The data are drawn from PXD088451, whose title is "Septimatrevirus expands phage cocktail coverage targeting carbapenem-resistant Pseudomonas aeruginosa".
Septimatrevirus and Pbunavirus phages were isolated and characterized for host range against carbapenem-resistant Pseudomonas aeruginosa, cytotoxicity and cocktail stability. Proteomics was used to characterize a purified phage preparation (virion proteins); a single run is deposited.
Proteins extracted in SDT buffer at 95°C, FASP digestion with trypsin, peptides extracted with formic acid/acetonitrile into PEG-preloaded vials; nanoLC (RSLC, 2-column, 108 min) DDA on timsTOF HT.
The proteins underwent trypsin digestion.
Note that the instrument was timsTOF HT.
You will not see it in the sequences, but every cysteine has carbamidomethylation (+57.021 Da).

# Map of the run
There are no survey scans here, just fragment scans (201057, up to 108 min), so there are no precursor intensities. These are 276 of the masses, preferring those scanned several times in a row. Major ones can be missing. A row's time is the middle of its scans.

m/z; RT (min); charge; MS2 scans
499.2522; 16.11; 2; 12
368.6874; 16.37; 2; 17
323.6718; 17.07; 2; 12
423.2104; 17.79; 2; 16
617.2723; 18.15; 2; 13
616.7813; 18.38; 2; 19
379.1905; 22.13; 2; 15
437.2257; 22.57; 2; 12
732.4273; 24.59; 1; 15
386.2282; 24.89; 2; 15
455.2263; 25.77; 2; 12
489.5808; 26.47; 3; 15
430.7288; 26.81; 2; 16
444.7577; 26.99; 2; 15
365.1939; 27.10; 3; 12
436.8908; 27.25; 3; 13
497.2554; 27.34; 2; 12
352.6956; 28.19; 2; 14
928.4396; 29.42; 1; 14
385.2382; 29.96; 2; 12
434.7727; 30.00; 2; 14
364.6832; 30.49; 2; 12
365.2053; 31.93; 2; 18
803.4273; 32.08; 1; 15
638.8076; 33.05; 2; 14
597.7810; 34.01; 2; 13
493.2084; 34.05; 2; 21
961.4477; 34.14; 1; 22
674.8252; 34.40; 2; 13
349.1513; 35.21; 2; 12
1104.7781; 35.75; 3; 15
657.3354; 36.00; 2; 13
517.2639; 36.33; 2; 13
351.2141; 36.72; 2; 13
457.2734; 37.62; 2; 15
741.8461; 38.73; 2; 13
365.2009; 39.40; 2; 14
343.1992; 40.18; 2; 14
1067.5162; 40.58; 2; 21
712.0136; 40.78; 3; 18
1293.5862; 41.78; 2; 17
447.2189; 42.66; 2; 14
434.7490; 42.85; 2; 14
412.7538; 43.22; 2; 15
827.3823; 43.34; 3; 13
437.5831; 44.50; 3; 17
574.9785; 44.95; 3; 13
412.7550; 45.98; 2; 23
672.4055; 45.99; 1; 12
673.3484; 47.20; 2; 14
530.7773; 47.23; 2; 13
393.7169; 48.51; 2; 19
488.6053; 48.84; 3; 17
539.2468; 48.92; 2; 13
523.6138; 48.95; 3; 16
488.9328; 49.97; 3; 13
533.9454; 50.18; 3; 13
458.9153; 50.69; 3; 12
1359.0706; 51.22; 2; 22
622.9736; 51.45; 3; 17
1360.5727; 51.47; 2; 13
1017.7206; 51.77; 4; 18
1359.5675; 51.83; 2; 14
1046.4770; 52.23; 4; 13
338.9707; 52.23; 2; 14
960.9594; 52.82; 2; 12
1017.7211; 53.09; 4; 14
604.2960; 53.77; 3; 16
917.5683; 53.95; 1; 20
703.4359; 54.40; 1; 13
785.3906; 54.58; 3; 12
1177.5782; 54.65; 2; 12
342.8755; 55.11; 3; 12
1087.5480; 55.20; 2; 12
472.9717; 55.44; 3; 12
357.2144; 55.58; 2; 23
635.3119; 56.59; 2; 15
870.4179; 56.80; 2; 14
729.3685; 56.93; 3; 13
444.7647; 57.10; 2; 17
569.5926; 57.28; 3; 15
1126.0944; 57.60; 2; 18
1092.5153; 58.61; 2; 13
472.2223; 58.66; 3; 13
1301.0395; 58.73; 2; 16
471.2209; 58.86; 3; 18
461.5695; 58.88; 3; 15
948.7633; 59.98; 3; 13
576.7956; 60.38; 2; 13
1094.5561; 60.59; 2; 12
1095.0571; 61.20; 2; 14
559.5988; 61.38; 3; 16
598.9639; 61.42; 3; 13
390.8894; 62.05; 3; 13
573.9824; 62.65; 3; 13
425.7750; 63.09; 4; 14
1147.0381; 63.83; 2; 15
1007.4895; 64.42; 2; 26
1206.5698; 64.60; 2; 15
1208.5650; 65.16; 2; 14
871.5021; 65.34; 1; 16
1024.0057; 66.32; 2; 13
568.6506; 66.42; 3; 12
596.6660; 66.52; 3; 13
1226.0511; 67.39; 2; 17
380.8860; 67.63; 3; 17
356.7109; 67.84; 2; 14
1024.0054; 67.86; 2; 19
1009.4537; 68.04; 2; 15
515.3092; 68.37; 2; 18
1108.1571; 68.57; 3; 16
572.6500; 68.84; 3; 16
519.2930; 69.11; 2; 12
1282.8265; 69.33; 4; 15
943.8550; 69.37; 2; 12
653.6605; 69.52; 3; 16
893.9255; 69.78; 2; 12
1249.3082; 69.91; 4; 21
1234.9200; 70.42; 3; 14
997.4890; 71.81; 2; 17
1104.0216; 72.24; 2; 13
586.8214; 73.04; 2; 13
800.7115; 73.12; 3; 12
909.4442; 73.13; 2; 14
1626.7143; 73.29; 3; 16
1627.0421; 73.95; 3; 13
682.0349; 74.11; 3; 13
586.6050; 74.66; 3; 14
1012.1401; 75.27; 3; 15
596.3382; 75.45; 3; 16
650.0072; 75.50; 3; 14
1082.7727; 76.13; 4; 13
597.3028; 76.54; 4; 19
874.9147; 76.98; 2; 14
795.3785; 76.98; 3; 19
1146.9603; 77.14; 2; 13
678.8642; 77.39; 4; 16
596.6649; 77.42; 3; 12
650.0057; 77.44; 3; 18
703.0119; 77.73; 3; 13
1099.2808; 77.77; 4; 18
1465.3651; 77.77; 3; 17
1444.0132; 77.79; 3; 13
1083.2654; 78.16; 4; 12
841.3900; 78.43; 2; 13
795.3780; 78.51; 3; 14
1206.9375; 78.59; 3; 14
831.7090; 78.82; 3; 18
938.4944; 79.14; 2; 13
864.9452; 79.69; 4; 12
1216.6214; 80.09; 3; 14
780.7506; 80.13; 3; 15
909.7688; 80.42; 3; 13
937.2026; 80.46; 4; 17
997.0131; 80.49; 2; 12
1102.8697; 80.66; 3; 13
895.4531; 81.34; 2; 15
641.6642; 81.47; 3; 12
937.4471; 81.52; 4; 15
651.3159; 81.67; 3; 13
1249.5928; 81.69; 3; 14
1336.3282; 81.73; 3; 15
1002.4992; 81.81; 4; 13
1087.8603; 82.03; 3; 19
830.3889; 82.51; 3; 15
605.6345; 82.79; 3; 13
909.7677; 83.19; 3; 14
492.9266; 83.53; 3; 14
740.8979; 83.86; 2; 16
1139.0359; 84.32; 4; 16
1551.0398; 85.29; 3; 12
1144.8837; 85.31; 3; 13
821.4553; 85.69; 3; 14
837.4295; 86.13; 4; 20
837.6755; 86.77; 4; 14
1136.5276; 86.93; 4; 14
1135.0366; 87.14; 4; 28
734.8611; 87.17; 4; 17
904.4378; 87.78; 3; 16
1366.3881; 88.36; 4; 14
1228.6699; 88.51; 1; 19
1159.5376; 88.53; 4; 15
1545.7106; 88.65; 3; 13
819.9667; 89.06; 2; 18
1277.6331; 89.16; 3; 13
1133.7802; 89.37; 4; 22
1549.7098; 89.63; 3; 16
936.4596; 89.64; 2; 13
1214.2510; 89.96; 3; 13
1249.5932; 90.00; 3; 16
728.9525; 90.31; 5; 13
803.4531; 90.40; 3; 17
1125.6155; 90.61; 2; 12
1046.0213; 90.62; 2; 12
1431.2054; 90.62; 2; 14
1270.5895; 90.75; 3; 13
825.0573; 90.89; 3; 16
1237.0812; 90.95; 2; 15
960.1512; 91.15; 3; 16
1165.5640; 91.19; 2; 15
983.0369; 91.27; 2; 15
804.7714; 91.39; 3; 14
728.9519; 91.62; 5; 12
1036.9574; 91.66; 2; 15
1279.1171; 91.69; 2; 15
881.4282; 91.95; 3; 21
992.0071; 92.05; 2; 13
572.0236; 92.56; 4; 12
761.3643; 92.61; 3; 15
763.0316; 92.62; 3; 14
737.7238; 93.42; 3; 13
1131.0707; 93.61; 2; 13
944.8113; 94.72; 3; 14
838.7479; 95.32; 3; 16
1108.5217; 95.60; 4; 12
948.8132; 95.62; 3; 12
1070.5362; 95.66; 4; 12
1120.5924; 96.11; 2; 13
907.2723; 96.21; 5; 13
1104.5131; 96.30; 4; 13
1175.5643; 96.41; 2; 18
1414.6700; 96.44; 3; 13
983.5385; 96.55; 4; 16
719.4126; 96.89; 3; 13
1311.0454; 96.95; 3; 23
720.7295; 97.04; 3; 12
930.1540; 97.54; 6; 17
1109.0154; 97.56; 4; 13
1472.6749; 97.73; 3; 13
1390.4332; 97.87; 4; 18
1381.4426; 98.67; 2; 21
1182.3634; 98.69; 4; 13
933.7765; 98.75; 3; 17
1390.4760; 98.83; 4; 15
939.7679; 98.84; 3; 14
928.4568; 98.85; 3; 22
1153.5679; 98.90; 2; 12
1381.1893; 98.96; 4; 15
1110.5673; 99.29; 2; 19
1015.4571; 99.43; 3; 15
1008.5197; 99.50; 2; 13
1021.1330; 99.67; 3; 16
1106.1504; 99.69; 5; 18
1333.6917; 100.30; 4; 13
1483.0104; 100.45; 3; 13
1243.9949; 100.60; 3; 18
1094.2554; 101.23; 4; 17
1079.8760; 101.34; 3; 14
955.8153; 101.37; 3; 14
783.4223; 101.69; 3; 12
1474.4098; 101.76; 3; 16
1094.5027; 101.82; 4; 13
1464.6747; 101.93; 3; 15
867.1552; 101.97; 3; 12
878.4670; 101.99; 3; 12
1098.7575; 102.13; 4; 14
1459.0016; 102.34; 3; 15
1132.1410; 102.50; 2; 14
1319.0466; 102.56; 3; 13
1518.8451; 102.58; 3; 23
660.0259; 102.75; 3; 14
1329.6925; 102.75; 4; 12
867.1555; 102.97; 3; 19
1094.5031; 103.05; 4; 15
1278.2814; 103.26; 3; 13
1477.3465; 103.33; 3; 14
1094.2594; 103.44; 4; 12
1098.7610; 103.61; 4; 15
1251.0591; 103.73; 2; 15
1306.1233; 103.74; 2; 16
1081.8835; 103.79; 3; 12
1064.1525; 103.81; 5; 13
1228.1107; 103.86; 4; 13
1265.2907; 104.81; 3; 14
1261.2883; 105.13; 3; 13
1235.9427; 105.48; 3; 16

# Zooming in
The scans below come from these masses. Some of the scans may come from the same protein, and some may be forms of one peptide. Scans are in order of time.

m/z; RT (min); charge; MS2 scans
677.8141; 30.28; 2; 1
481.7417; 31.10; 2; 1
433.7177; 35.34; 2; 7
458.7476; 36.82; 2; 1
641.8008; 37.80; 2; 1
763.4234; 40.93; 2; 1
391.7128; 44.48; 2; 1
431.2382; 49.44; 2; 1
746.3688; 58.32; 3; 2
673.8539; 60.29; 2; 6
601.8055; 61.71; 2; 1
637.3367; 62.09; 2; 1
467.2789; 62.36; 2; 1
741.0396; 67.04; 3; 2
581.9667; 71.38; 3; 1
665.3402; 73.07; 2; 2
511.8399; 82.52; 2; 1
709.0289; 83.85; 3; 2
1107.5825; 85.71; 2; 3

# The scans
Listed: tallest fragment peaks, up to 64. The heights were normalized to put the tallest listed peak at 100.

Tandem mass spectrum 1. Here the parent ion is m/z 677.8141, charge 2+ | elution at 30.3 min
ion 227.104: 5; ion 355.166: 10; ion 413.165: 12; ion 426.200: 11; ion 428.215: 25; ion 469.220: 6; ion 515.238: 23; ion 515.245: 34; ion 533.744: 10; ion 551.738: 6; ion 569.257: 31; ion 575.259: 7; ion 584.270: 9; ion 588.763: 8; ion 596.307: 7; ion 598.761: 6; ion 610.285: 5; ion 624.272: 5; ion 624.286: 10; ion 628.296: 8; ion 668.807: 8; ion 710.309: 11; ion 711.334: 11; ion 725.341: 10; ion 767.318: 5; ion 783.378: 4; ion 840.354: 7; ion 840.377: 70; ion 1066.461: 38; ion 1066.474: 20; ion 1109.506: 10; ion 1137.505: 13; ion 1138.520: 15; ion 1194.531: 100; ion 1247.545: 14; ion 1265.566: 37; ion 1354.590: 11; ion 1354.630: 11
Fragment annotation: 515.245 y6, 428.215 b4, 711.334 b7 +PDA, 840.377 b8 +E, 469.220 b9^2 +P, 1066.474 b10 +E, 533.744 b10^2, 1137.505 b11 +A, 569.257 b11^2, 1194.531 b12 +G, 1265.566 b13 +A, 588.763 b12-H2O^2, 1247.545 b13-H2O, 624.286 b13-H2O^2, 668.807 prec-H2O^2, 227.104 internal EP, 413.165 internal PDAE, 426.200 internal PEAGA, 596.307 internal PSKPDA
Interpretation: DPSKPDAEPEAGAA [0.99]

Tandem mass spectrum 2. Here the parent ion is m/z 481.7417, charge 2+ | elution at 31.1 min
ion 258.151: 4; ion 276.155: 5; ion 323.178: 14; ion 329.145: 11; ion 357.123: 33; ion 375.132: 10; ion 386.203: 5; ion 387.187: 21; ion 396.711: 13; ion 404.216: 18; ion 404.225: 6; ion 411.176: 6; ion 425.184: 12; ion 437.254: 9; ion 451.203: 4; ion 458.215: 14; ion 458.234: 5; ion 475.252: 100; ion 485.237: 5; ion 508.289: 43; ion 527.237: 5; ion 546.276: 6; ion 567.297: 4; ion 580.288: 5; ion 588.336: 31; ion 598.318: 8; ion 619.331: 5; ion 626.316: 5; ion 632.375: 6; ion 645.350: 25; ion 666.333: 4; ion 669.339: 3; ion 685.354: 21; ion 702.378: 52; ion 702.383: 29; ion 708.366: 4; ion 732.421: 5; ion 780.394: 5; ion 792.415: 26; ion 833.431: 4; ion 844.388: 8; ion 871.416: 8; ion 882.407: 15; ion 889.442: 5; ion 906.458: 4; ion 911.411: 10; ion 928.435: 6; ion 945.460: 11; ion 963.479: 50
Fragment annotation: 276.155 y2 +EK, 404.216 y3 +Q, 475.252 y4 +A, 588.336 y5 +I, 702.378 y6 +N, 375.132 b3 +EMN, 386.203 y3-H2O, 387.187 y3-NH3, 685.354 y6-NH3, 357.123 b3-H2O, 329.145 internal AQE
Interpretation: EMNIAQEK [0.90]

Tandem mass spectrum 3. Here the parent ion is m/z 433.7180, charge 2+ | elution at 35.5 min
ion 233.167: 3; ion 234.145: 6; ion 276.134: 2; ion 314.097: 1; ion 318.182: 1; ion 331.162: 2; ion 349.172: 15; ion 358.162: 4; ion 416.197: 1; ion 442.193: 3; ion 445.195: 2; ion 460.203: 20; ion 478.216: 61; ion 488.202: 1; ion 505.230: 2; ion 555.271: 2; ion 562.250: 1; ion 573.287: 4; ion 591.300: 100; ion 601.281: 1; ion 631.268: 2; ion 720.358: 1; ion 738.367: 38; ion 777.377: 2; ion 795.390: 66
Fragment annotation: 234.145 y2 +SK, 349.172 y3 +D, 478.216 y4 +E, 591.300 y5 +I, 738.367 y6 +F, 795.390 y7 +G, 276.134 b3 +AGF, 331.162 y3-H2O, 460.203 y4-H2O, 573.287 y5-H2O, 720.358 y6-H2O, 777.377 y7-H2O, 318.182 internal GFI, 358.162 internal IED, 445.195 internal IEDS, 505.230 internal FIED
Interpretation: AGFIEDSK [0.99]

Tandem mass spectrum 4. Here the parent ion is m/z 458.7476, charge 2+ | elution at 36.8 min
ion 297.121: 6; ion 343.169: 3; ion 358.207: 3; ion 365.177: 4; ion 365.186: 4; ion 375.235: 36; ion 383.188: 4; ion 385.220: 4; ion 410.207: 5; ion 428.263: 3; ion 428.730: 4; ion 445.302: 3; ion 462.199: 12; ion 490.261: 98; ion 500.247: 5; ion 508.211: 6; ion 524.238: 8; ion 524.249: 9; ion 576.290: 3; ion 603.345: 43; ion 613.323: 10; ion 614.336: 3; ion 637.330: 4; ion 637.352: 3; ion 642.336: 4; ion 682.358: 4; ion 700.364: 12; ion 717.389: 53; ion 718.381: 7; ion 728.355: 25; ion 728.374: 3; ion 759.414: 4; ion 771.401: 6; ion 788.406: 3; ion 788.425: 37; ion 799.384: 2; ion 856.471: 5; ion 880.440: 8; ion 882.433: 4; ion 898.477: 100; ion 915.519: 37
Fragment annotation: 375.235 y3 +LSR, 490.261 y4 +D, 603.345 y5 +L, 717.389 y6 +N, 788.425 y7 +A, 358.207 y3-NH3, 700.364 y6-NH3, 771.401 y7-NH3, 297.121 b3-NH3, 410.207 b4-NH3, 524.249 b5-H2O, 637.330 b6-H2O
Interpretation: QANLDLSR [0.98]

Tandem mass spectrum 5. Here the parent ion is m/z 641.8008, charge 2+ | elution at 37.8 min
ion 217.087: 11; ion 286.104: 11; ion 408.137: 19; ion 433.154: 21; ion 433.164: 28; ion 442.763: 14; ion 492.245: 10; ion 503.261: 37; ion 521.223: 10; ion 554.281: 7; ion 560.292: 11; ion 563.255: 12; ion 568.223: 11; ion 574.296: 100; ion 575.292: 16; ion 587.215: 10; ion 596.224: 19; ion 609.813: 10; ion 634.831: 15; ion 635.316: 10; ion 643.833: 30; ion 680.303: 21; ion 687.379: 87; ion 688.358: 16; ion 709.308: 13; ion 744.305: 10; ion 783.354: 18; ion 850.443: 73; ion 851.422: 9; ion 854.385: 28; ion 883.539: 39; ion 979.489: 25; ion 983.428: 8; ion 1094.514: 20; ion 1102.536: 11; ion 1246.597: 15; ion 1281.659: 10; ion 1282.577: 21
Fragment annotation: 503.261 y4, 574.296 y5 +A, 687.379 y6 +L, 850.443 y7 +Y, 979.489 y8 +E, 1094.514 y9 +D, 433.154 b4, 596.224 b5 +Y, 709.308 b6 +L, 286.104 b3-H2O, 568.223 a5, 521.223 internal DEYL
Interpretation: TSDEYLAEQAR [0.99]

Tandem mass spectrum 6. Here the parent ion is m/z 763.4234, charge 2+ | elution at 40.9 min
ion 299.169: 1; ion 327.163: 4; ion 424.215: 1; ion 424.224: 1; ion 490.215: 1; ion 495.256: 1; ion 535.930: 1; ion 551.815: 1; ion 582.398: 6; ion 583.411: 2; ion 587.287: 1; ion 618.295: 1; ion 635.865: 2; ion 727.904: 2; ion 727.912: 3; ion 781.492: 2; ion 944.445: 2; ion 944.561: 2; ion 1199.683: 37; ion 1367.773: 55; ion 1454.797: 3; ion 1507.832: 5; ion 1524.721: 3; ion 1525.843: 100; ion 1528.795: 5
Fragment annotation: 582.398 y5, 781.492 y7 +AQ, 944.561 y8 +Y, 551.815 y10^2 +AS, 1199.683 y11 +P, 635.865 y12^2 +A, 1367.773 y13 +P, 1454.797 y14 +S, 727.904 y14^2, 327.163 b4, 424.215 b5 +P, 495.256 b6 +A, 944.445 b10, 299.169 a4, 1525.843 prec
Interpretation: ASPAPASYAQPIKPK [0.99]

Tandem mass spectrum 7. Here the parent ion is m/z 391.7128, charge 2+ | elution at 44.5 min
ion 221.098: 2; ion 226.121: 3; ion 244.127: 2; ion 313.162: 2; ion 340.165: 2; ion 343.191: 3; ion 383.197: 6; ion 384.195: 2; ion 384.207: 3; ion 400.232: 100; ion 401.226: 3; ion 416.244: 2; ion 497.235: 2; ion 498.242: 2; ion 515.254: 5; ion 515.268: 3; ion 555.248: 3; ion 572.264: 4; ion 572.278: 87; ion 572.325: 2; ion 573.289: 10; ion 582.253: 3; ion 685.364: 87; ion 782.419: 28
Fragment annotation: 400.232 y3 +PQR, 515.254 y4 +D, 572.278 y5 +G, 685.364 y6 +I, 343.191 y6^2, 383.197 b4, 555.248 y5-NH3, 782.419 prec, 226.121 internal PQ
Interpretation: PIGDPQR [0.98]

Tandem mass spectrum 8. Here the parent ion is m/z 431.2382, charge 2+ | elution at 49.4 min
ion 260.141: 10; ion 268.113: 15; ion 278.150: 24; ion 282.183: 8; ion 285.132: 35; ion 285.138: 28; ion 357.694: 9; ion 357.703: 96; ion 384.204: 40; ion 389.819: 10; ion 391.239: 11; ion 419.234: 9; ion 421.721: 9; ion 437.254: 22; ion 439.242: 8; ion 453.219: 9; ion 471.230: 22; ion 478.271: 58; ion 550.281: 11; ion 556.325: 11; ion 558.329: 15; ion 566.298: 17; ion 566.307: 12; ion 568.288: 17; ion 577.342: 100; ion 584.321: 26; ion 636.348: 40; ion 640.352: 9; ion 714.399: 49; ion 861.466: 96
Fragment annotation: 278.150 y2 +MK, 391.239 y3 +L, 478.271 y4 +S, 577.342 y5 +V, 714.399 y6 +H, 357.703 y6^2, 285.132 b2 +FH, 384.204 b3 +V, 471.230 b4 +S, 584.321 b5 +L, 566.307 b5-H2O, 556.325 a5, 861.466 prec, 437.254 internal HVSL
Interpretation: FHVSLMK [0.99]

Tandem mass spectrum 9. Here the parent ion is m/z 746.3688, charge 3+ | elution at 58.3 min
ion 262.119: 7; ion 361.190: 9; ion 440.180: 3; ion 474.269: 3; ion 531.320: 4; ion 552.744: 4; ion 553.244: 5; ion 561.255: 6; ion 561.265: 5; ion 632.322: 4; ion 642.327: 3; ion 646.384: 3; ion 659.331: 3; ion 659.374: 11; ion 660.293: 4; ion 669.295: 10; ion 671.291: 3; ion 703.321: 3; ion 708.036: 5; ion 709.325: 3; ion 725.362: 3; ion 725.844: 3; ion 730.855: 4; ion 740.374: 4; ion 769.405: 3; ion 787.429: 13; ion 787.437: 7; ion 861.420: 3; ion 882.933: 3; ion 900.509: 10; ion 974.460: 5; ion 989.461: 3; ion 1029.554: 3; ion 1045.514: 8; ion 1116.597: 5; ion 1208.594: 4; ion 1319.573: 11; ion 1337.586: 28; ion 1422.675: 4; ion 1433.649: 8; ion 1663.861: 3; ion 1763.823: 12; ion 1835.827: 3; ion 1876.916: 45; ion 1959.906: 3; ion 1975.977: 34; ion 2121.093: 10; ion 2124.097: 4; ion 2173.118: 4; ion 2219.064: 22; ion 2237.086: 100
Fragment annotation: 531.320 y5, 659.374 y6 +Q, 787.429 y7 +Q, 900.509 y8 +I, 1029.554 y9 +E, 1116.597 y10 +S, 632.322 y11^2 +M[+15.9949], 1763.823 y15, 1876.916 y16 +L, 1975.977 y17 +V, 659.331 y17^3, 1045.514 y18^2 +N, 262.119 b2 +FN, 361.190 b3 +V, 474.269 b4 +L, 974.460 b8, 561.255 b9^2 +M[+15.9949], 1337.586 b11 +SE, 669.295 b11^2, 725.844 b12^2 +I, 1835.827 b15 +QQE, 989.461 b17^2 +AA, 769.405 y7-H2O, 552.744 b9-NH3^2, 1319.573 b11-H2O, 660.293 b11-H2O^2, 1433.649 b12-NH3, 1959.906 b17-H2O, 740.374 prec-H2O^3, 2237.086 prec
Interpretation: FNVLDRDNM[+15.9949]SEIQQEAAIK [0.99]

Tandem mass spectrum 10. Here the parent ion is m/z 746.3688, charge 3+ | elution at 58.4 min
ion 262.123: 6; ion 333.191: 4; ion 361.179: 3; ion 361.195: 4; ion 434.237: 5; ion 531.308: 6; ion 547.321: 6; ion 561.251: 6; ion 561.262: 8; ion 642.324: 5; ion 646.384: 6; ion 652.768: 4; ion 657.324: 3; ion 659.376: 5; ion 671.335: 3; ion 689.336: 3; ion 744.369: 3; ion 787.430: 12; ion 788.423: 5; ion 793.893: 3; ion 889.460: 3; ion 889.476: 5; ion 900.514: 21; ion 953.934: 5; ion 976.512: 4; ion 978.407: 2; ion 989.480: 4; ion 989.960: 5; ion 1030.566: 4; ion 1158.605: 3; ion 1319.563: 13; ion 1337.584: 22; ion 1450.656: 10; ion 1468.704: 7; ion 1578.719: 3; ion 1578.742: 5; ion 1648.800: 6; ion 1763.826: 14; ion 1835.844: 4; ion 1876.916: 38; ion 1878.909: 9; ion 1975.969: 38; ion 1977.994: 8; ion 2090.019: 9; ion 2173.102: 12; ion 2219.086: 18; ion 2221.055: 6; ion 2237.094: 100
The same precursor as scan 9 and at about the same time. Recurring here: that scan's b15, y5, y6, y7, y8, y15, y16 and y17.
Fragment annotation: 531.308 y5, 659.376 y6 +Q, 787.430 y7 +Q, 900.514 y8 +I, 689.336 y12^2, 1648.800 y14 +RD, 1763.826 y15 +D, 1876.916 y16 +L, 1975.969 y17 +V, 2090.019 y18 +N, 262.123 b2 +FN, 561.251 b9^2, 1337.584 b11 +SE, 1450.656 b12 +I, 1578.719 b13 +Q, 1835.844 b15 +QE, 953.934 b16^2 +A, 1319.563 b11-H2O, 333.191 a3, 2237.094 prec
Interpretation: FNVLDRDNM[+15.9949]SEIQQEAAIK [0.99]

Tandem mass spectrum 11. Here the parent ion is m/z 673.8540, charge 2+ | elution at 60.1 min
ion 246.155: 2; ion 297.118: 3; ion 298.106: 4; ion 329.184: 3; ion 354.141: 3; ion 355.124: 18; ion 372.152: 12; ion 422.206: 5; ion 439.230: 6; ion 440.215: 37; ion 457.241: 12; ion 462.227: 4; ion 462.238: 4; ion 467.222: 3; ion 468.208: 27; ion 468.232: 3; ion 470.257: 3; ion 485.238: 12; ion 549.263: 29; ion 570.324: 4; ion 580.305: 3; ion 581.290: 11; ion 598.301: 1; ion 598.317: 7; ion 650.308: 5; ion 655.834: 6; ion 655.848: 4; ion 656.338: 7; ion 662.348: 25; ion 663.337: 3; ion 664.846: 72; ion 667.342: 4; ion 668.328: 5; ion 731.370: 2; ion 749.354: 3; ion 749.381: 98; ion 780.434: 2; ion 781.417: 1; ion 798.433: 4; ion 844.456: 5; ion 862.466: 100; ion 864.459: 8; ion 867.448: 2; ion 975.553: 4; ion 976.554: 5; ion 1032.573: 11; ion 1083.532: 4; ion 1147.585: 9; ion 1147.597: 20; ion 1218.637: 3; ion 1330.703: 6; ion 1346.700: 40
Fragment annotation: 246.155 y2 +AR, 462.227 y4 +TD, 549.263 y5 +S, 662.348 y6 +L, 749.381 y7 +S, 862.466 y8 +L, 975.553 y9 +I, 1032.573 y10 +G, 1147.597 y11 +D, 1218.637 y12 +A, 372.152 b4, 485.238 b5 +I, 598.317 b6 +L, 798.433 b8 +SL, 731.370 y7-H2O, 844.456 y8-H2O, 297.118 b3-H2O, 298.106 b3-NH3, 354.141 b4-H2O, 355.124 b4-NH3, 467.222 b5-H2O, 468.208 b5-NH3, 580.305 b6-H2O, 581.290 b6-NH3, 667.342 b7-H2O, 668.328 b7-NH3, 780.434 b8-H2O, 781.417 b8-NH3, 867.448 b9-H2O, 1083.532 b11-H2O, 457.241 a5, 570.324 a6, 664.846 prec-H2O^2, 1346.700 prec
Interpretation: QADGILSLSTDAR [0.99]

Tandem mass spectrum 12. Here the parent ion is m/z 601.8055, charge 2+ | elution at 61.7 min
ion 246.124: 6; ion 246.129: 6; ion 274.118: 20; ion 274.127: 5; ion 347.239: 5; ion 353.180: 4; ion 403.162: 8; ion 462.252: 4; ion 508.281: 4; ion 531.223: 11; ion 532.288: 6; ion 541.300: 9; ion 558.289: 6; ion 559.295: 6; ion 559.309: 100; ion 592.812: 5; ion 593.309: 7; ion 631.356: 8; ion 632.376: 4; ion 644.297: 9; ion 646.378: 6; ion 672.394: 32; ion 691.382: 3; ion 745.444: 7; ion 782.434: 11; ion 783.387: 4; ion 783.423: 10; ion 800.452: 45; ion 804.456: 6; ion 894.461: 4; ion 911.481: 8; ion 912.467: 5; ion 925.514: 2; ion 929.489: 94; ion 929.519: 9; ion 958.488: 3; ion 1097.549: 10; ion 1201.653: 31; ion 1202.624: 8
Fragment annotation: 462.252 y4, 559.309 y5 +P, 672.394 y6 +L, 800.452 y7 +Q, 929.489 y8 +E, 558.289 y9^2 +W, 274.118 b2 +SW, 403.162 b3 +E, 531.223 b4 +Q, 644.297 b5 +L, 541.300 y5-H2O, 782.434 y7-H2O, 783.423 y7-NH3, 911.481 y8-H2O, 912.467 y8-NH3, 1097.549 y9-H2O, 246.124 a2
Interpretation: SWEQLPDSLK [0.99]

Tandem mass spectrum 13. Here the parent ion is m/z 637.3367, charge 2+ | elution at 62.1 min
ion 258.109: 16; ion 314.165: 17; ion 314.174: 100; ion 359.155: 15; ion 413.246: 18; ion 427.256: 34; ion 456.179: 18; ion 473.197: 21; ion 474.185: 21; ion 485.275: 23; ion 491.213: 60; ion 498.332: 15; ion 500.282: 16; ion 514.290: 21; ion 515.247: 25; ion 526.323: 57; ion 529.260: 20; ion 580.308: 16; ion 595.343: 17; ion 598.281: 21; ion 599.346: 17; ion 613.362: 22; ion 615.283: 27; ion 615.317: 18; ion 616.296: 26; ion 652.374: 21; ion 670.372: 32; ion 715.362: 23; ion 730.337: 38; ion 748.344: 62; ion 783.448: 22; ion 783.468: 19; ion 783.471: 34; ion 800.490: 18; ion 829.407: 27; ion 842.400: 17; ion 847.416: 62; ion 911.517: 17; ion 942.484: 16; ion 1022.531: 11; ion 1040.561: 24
Fragment annotation: 491.213 y4, 748.344 y7 +SGL, 847.416 y8 +V, 314.174 b3 +LAE, 427.256 b4 +I, 526.323 b5 +V, 613.362 b6 +S, 670.372 b7 +G, 783.468 b8 +L, 911.517 b9 +Q, 1040.561 b10 +E, 473.197 y4-H2O, 474.185 y4-NH3, 730.337 y7-H2O, 829.407 y8-H2O, 942.484 y9-H2O, 595.343 b6-H2O, 652.374 b7-H2O, 1022.531 b10-H2O, 498.332 a5, 258.109 internal QE, 359.155 internal QET
Interpretation: LAEIVSGLQETN [0.99]

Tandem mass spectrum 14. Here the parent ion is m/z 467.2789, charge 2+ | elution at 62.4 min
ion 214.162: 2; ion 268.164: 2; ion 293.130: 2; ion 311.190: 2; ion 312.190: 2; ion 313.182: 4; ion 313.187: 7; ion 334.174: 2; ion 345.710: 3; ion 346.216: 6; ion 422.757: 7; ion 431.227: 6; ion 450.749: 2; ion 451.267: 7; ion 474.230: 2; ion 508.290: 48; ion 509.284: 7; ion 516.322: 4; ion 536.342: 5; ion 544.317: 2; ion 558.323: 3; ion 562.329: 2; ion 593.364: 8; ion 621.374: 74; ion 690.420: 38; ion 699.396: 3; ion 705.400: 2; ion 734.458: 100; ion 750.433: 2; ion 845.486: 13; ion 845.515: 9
Fragment annotation: 451.267 y3 +YLR, 508.290 y4 +G, 621.374 y5 +L, 311.190 y5^2, 734.458 y6 +L, 313.187 b3 +AQL, 845.486 y7-NH3, 334.174 internal LGY
Interpretation: AQLLGYLR [0.98]

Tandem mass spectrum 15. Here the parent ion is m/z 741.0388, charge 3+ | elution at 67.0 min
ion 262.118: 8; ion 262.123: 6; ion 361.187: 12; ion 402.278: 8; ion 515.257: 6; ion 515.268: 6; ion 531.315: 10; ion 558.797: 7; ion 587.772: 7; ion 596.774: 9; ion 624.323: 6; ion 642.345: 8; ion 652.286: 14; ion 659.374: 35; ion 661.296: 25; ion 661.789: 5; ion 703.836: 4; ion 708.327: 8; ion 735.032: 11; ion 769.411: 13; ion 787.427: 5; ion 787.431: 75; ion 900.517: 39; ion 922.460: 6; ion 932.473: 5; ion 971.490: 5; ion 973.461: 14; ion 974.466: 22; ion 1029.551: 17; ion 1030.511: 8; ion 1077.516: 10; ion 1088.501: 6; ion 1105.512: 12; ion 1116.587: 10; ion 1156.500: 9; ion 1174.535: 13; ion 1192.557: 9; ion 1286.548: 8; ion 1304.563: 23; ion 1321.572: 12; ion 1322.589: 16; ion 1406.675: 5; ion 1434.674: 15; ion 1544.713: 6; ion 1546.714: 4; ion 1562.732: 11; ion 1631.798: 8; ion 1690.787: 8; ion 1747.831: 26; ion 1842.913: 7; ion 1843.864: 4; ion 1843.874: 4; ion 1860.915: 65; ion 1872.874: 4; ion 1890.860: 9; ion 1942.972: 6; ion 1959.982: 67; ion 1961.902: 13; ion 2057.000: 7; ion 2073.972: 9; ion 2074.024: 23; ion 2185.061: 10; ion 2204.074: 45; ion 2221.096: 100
Against scan 9, this peptide measures about 15.99 Da lighter. The peaks in common include scan 9's b3, b8, y5, y6, y7, y8, y9 and y10. Shifted by that mass, divided by the ion's charge: scan 9's b11 to 1321.572, b11^2 to 661.296, y11^2 to 624.323, y15 to 1747.831, y16 to 1860.915.
Fragment annotation: 531.315 y5, 659.374 y6 +Q, 787.431 y7 +Q, 900.517 y8 +I, 1029.551 y9 +E, 1116.587 y10 +S, 558.797 y10^2, 624.323 y11^2 +M, 1747.831 y15, 1860.915 y16 +L, 1959.982 y17 +V, 2074.024 y18 +N, 262.118 b2 +FN, 361.187 b3 +V, 974.466 b8, 1105.512 b9 +M, 596.774 b10^2 +S, 1321.572 b11 +E, 661.296 b11^2, 1434.674 b12 +I, 1562.732 b13 +Q, 1690.787 b14 +Q, 1890.860 b16 +EA, 1961.902 b17 +A, 642.345 y6-NH3, 1842.913 y16-H2O, 1843.874 y16-NH3, 1942.972 y17-NH3, 971.490 y17-H2O^2, 1174.535 b10-H2O, 587.772 b10-H2O^2, 1304.563 b11-NH3, 652.286 b11-H2O^2, 1544.713 b13-H2O, 1872.874 b16-H2O, 1077.516 a9, 1406.675 a12, 735.032 prec-H2O^3, 2221.096 prec
Interpretation: FNVLDRDNMSEIQQEAAIK [0.99]

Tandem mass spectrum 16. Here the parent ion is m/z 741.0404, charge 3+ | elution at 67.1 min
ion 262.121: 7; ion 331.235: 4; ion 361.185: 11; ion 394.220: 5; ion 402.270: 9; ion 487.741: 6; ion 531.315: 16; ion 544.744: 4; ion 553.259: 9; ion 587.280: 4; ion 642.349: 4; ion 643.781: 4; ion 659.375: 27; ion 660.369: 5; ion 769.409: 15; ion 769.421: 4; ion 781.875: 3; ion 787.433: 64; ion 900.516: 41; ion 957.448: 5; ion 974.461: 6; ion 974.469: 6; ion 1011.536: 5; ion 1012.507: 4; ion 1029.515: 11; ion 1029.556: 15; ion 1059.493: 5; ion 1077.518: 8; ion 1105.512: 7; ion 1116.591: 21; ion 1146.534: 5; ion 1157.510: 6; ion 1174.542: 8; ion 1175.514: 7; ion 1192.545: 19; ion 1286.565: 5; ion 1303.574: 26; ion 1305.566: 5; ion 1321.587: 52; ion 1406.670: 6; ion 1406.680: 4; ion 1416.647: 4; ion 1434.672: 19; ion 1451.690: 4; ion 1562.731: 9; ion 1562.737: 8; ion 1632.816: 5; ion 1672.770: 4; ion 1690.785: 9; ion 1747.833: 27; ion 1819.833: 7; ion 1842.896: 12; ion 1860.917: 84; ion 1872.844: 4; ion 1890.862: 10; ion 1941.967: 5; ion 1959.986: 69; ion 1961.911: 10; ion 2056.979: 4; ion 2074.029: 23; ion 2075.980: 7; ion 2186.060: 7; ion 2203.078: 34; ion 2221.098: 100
The same precursor as scan 15 and at about the same time. Recurring here: scan 15's y7, y8, y9, y10, y15, y16, y17 and y18.
Fragment annotation: 331.235 y3 +AIK, 402.270 y4 +A, 531.315 y5 +E, 659.375 y6 +Q, 787.433 y7 +Q, 394.220 y7^2, 900.516 y8 +I, 1029.556 y9 +E, 1116.591 y10 +S, 1632.816 y14, 1747.833 y15 +D, 1860.917 y16 +L, 1959.986 y17 +V, 2074.029 y18 +N, 262.121 b2 +FN, 361.185 b3 +V, 974.469 b8, 487.741 b8^2, 1105.512 b9 +M, 553.259 b9^2, 1192.545 b10 +S, 1321.587 b11 +E, 1434.672 b12 +I, 1562.731 b13 +Q, 781.875 b13^2, 1690.785 b14 +Q, 1819.833 b15 +E, 1890.862 b16 +A, 1961.911 b17 +A, 642.349 y6-NH3, 769.421 y7-H2O, 1842.896 y16-H2O, 1941.967 y17-H2O, 957.448 b8-NH3, 544.744 b9-NH3^2, 1174.542 b10-H2O, 1175.514 b10-NH3, 1303.574 b11-H2O, 1672.770 b14-H2O, 1872.844 b16-H2O, 2056.979 b18-H2O, 1077.518 a9, 1406.680 a12, 2221.098 prec
Interpretation: FNVLDRDNMSEIQQEAAIK [0.99]

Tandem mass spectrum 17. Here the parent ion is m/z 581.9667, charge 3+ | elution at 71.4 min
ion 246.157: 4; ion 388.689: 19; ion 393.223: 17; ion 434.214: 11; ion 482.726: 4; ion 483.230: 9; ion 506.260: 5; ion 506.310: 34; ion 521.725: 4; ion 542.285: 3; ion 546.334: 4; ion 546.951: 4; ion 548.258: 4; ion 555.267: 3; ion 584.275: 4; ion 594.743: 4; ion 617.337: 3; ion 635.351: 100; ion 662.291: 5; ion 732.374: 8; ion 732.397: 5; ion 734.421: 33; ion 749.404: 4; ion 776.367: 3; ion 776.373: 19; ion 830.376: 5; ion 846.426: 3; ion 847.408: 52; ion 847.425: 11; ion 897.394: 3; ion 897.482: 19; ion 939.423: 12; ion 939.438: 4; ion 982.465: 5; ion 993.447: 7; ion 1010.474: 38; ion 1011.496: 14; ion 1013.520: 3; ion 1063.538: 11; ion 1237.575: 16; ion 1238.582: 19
Fragment annotation: 246.157 y2 +AR, 393.223 y3 +F, 506.310 y4 +L, 635.351 y5 +E, 734.421 y6 +V, 897.482 y7 +Y, 434.214 b4, 732.374 b7 +ANL, 847.408 b8 +D, 1010.474 b9 +Y, 555.267 b10^2 +V, 1238.582 b11 +E, 617.337 y5-H2O, 830.376 b8-NH3, 993.447 b9-NH3, 776.373 b14-H2O^2, 548.258 internal PQHAN
Interpretation: APQHANLDYVELFAR [0.99]

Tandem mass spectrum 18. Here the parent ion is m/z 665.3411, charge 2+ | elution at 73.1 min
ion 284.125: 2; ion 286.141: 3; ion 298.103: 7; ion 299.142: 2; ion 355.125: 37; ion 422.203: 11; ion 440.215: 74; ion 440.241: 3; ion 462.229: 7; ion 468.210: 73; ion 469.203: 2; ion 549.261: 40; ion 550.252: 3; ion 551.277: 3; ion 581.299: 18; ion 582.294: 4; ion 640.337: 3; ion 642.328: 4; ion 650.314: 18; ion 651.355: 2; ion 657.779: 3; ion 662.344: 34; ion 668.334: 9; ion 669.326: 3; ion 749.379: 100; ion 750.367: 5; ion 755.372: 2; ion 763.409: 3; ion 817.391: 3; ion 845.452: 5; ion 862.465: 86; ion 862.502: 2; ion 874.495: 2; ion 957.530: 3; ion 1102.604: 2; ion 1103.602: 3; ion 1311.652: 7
Relative to scan 11, this peptide measures about 17.03 Da lighter. Recurring here: that scan's y4, y5, y6, y7 and y8. Shifted by that mass: that scan's b4 to 355.125, b5 to 468.210, b6 to 581.299.
Fragment annotation: 462.229 y4, 549.261 y5 +S, 662.344 y6 +L, 749.379 y7 +S, 862.465 y8 +L, 298.103 b3 +[-17.0265]-QAD, 355.125 b4 +G, 468.210 b5 +I, 581.299 b6 +L, 668.334 b7 +S, 957.530 y9-H2O, 650.314 b7-H2O, 763.409 b8-H2O, 440.215 a5, 286.141 internal DGI
Interpretation: [-17.0265]-QADGILSLSTDAR [0.99]

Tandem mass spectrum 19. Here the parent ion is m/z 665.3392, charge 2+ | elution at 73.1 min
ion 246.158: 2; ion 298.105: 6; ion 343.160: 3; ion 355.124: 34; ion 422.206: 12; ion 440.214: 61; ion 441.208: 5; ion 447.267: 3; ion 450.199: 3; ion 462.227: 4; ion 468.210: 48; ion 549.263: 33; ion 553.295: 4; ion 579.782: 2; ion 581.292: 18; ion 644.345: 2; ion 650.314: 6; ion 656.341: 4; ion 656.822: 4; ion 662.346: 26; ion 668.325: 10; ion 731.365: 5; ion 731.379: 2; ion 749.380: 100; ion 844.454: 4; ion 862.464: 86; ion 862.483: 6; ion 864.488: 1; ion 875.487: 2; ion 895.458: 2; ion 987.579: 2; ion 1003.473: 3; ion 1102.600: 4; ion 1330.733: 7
Same precursor as scan 18 and at about the same time. The peaks in common include scan 18's b5, b6, b7, y4, y5, y6, y7 and y8.
Fragment annotation: 246.158 y2 +AR, 462.227 y4 +TD, 549.263 y5 +S, 662.346 y6 +L, 749.380 y7 +S, 862.464 y8 +L, 298.105 b3 +[-17.0265]-QAD, 355.124 b4 +G, 468.210 b5 +I, 581.292 b6 +L, 668.325 b7 +S, 644.345 y6-H2O, 731.365 y7-H2O, 844.454 y8-H2O, 450.199 b5-H2O, 650.314 b7-H2O, 440.214 a5, 553.295 a6, 656.822 prec-NH3^2
Interpretation: [-17.0265]-QADGILSLSTDAR [0.99]

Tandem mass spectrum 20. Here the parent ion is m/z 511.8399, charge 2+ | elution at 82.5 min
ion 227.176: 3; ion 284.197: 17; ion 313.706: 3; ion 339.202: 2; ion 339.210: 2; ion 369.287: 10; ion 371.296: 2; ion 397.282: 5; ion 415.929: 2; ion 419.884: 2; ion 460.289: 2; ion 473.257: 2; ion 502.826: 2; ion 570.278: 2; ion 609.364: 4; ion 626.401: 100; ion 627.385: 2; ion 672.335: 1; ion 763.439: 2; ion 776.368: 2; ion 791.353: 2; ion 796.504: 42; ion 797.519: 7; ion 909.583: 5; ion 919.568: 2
Fragment annotation: 626.401 y5, 313.706 y5^2, 796.504 y7 +GI, 909.583 y8 +L, 227.176 b2 +LL, 284.197 b3 +G, 397.282 b4 +I, 609.364 y5-NH3, 369.287 a4, 339.202 internal PLQ
Interpretation: LLGIPLQLR [0.85]; or none of these [0.15]

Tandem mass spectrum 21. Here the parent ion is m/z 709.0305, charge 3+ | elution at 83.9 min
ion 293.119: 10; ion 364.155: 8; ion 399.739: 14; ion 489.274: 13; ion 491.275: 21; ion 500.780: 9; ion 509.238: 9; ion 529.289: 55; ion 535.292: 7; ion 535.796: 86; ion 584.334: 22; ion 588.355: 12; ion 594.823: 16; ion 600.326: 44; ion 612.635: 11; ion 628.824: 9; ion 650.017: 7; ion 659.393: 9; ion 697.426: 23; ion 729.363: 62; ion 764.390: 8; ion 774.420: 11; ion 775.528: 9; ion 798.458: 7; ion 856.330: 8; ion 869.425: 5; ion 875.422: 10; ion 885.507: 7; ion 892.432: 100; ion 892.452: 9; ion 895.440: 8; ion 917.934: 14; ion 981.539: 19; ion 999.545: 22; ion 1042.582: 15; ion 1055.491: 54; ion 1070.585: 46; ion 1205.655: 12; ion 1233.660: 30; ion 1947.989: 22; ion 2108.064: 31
Fragment annotation: no ion series assigned
Interpretation: none found

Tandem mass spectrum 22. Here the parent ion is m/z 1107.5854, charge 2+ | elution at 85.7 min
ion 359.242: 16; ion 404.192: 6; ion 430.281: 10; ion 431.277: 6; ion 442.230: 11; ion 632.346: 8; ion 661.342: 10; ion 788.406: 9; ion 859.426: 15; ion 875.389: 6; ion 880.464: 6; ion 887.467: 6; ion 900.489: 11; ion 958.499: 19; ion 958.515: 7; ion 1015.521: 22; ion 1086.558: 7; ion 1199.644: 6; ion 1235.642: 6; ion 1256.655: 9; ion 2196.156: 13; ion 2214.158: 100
Fragment annotation: 359.242 y3 +LAR, 430.281 y4 +A, 900.489 y9, 1015.521 y10 +D, 1256.655 y12 +QL, 788.406 b8, 859.426 b9 +A, 958.499 b10 +V, 1086.558 b11 +Q, 1199.644 b12 +L, 2214.158 prec, 404.192 internal AGFQ, 442.230 internal LDVN
Interpretation: ALAEAGFQAVQLDVNDAAALAR [0.90]

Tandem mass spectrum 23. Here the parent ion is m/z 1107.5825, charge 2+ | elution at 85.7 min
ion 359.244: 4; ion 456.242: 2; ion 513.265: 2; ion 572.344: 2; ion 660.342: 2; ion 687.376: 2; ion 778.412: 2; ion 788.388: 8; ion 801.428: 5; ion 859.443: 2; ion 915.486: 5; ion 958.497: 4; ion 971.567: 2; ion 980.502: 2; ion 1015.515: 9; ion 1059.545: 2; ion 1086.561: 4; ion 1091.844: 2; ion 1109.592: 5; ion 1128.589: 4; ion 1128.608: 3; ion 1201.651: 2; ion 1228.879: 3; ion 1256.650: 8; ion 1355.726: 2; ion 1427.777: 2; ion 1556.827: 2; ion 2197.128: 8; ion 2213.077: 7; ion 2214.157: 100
Same precursor as scan 22 and at about the same time. The peaks in common include that scan's b8, b9, b10, b11, y3, y10 and y12.
Fragment annotation: 359.244 y3 +LAR, 572.344 y6 +AAA, 687.376 y7 +D, 801.428 y8 +N, 1015.515 y10 +DV, 1128.608 y11 +L, 1256.650 y12 +Q, 1355.726 y13 +V, 915.486 y18^2, 456.242 b5, 513.265 b6 +G, 660.342 b7 +F, 788.388 b8 +Q, 859.443 b9 +A, 958.497 b10 +V, 1086.561 b11 +Q, 2214.157 prec
Interpretation: ALAEAGFQAVQLDVNDAAALAR [0.99]

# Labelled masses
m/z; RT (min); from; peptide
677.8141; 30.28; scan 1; DPSKPDAEPEAGAA
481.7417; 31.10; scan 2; EMNIAQEK
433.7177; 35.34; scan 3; AGFIEDSK
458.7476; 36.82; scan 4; QANLDLSR
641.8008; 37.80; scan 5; TSDEYLAEQAR
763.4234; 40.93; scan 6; ASPAPASYAQPIKPK
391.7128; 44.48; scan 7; PIGDPQR
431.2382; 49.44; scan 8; FHVSLMK
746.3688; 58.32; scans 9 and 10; FNVLDRDNM[+15.9949]SEIQQEAAIK
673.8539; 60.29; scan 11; QADGILSLSTDAR
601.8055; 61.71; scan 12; SWEQLPDSLK
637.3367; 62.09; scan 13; LAEIVSGLQETN
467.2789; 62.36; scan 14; AQLLGYLR
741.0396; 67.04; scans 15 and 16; FNVLDRDNMSEIQQEAAIK
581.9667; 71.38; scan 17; APQHANLDYVELFAR
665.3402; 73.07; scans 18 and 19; [-17.0265]-QADGILSLSTDAR
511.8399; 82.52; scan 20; LLGIPLQLR
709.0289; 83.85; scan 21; not assigned
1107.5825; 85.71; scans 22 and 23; ALAEAGFQAVQLDVNDAAALAR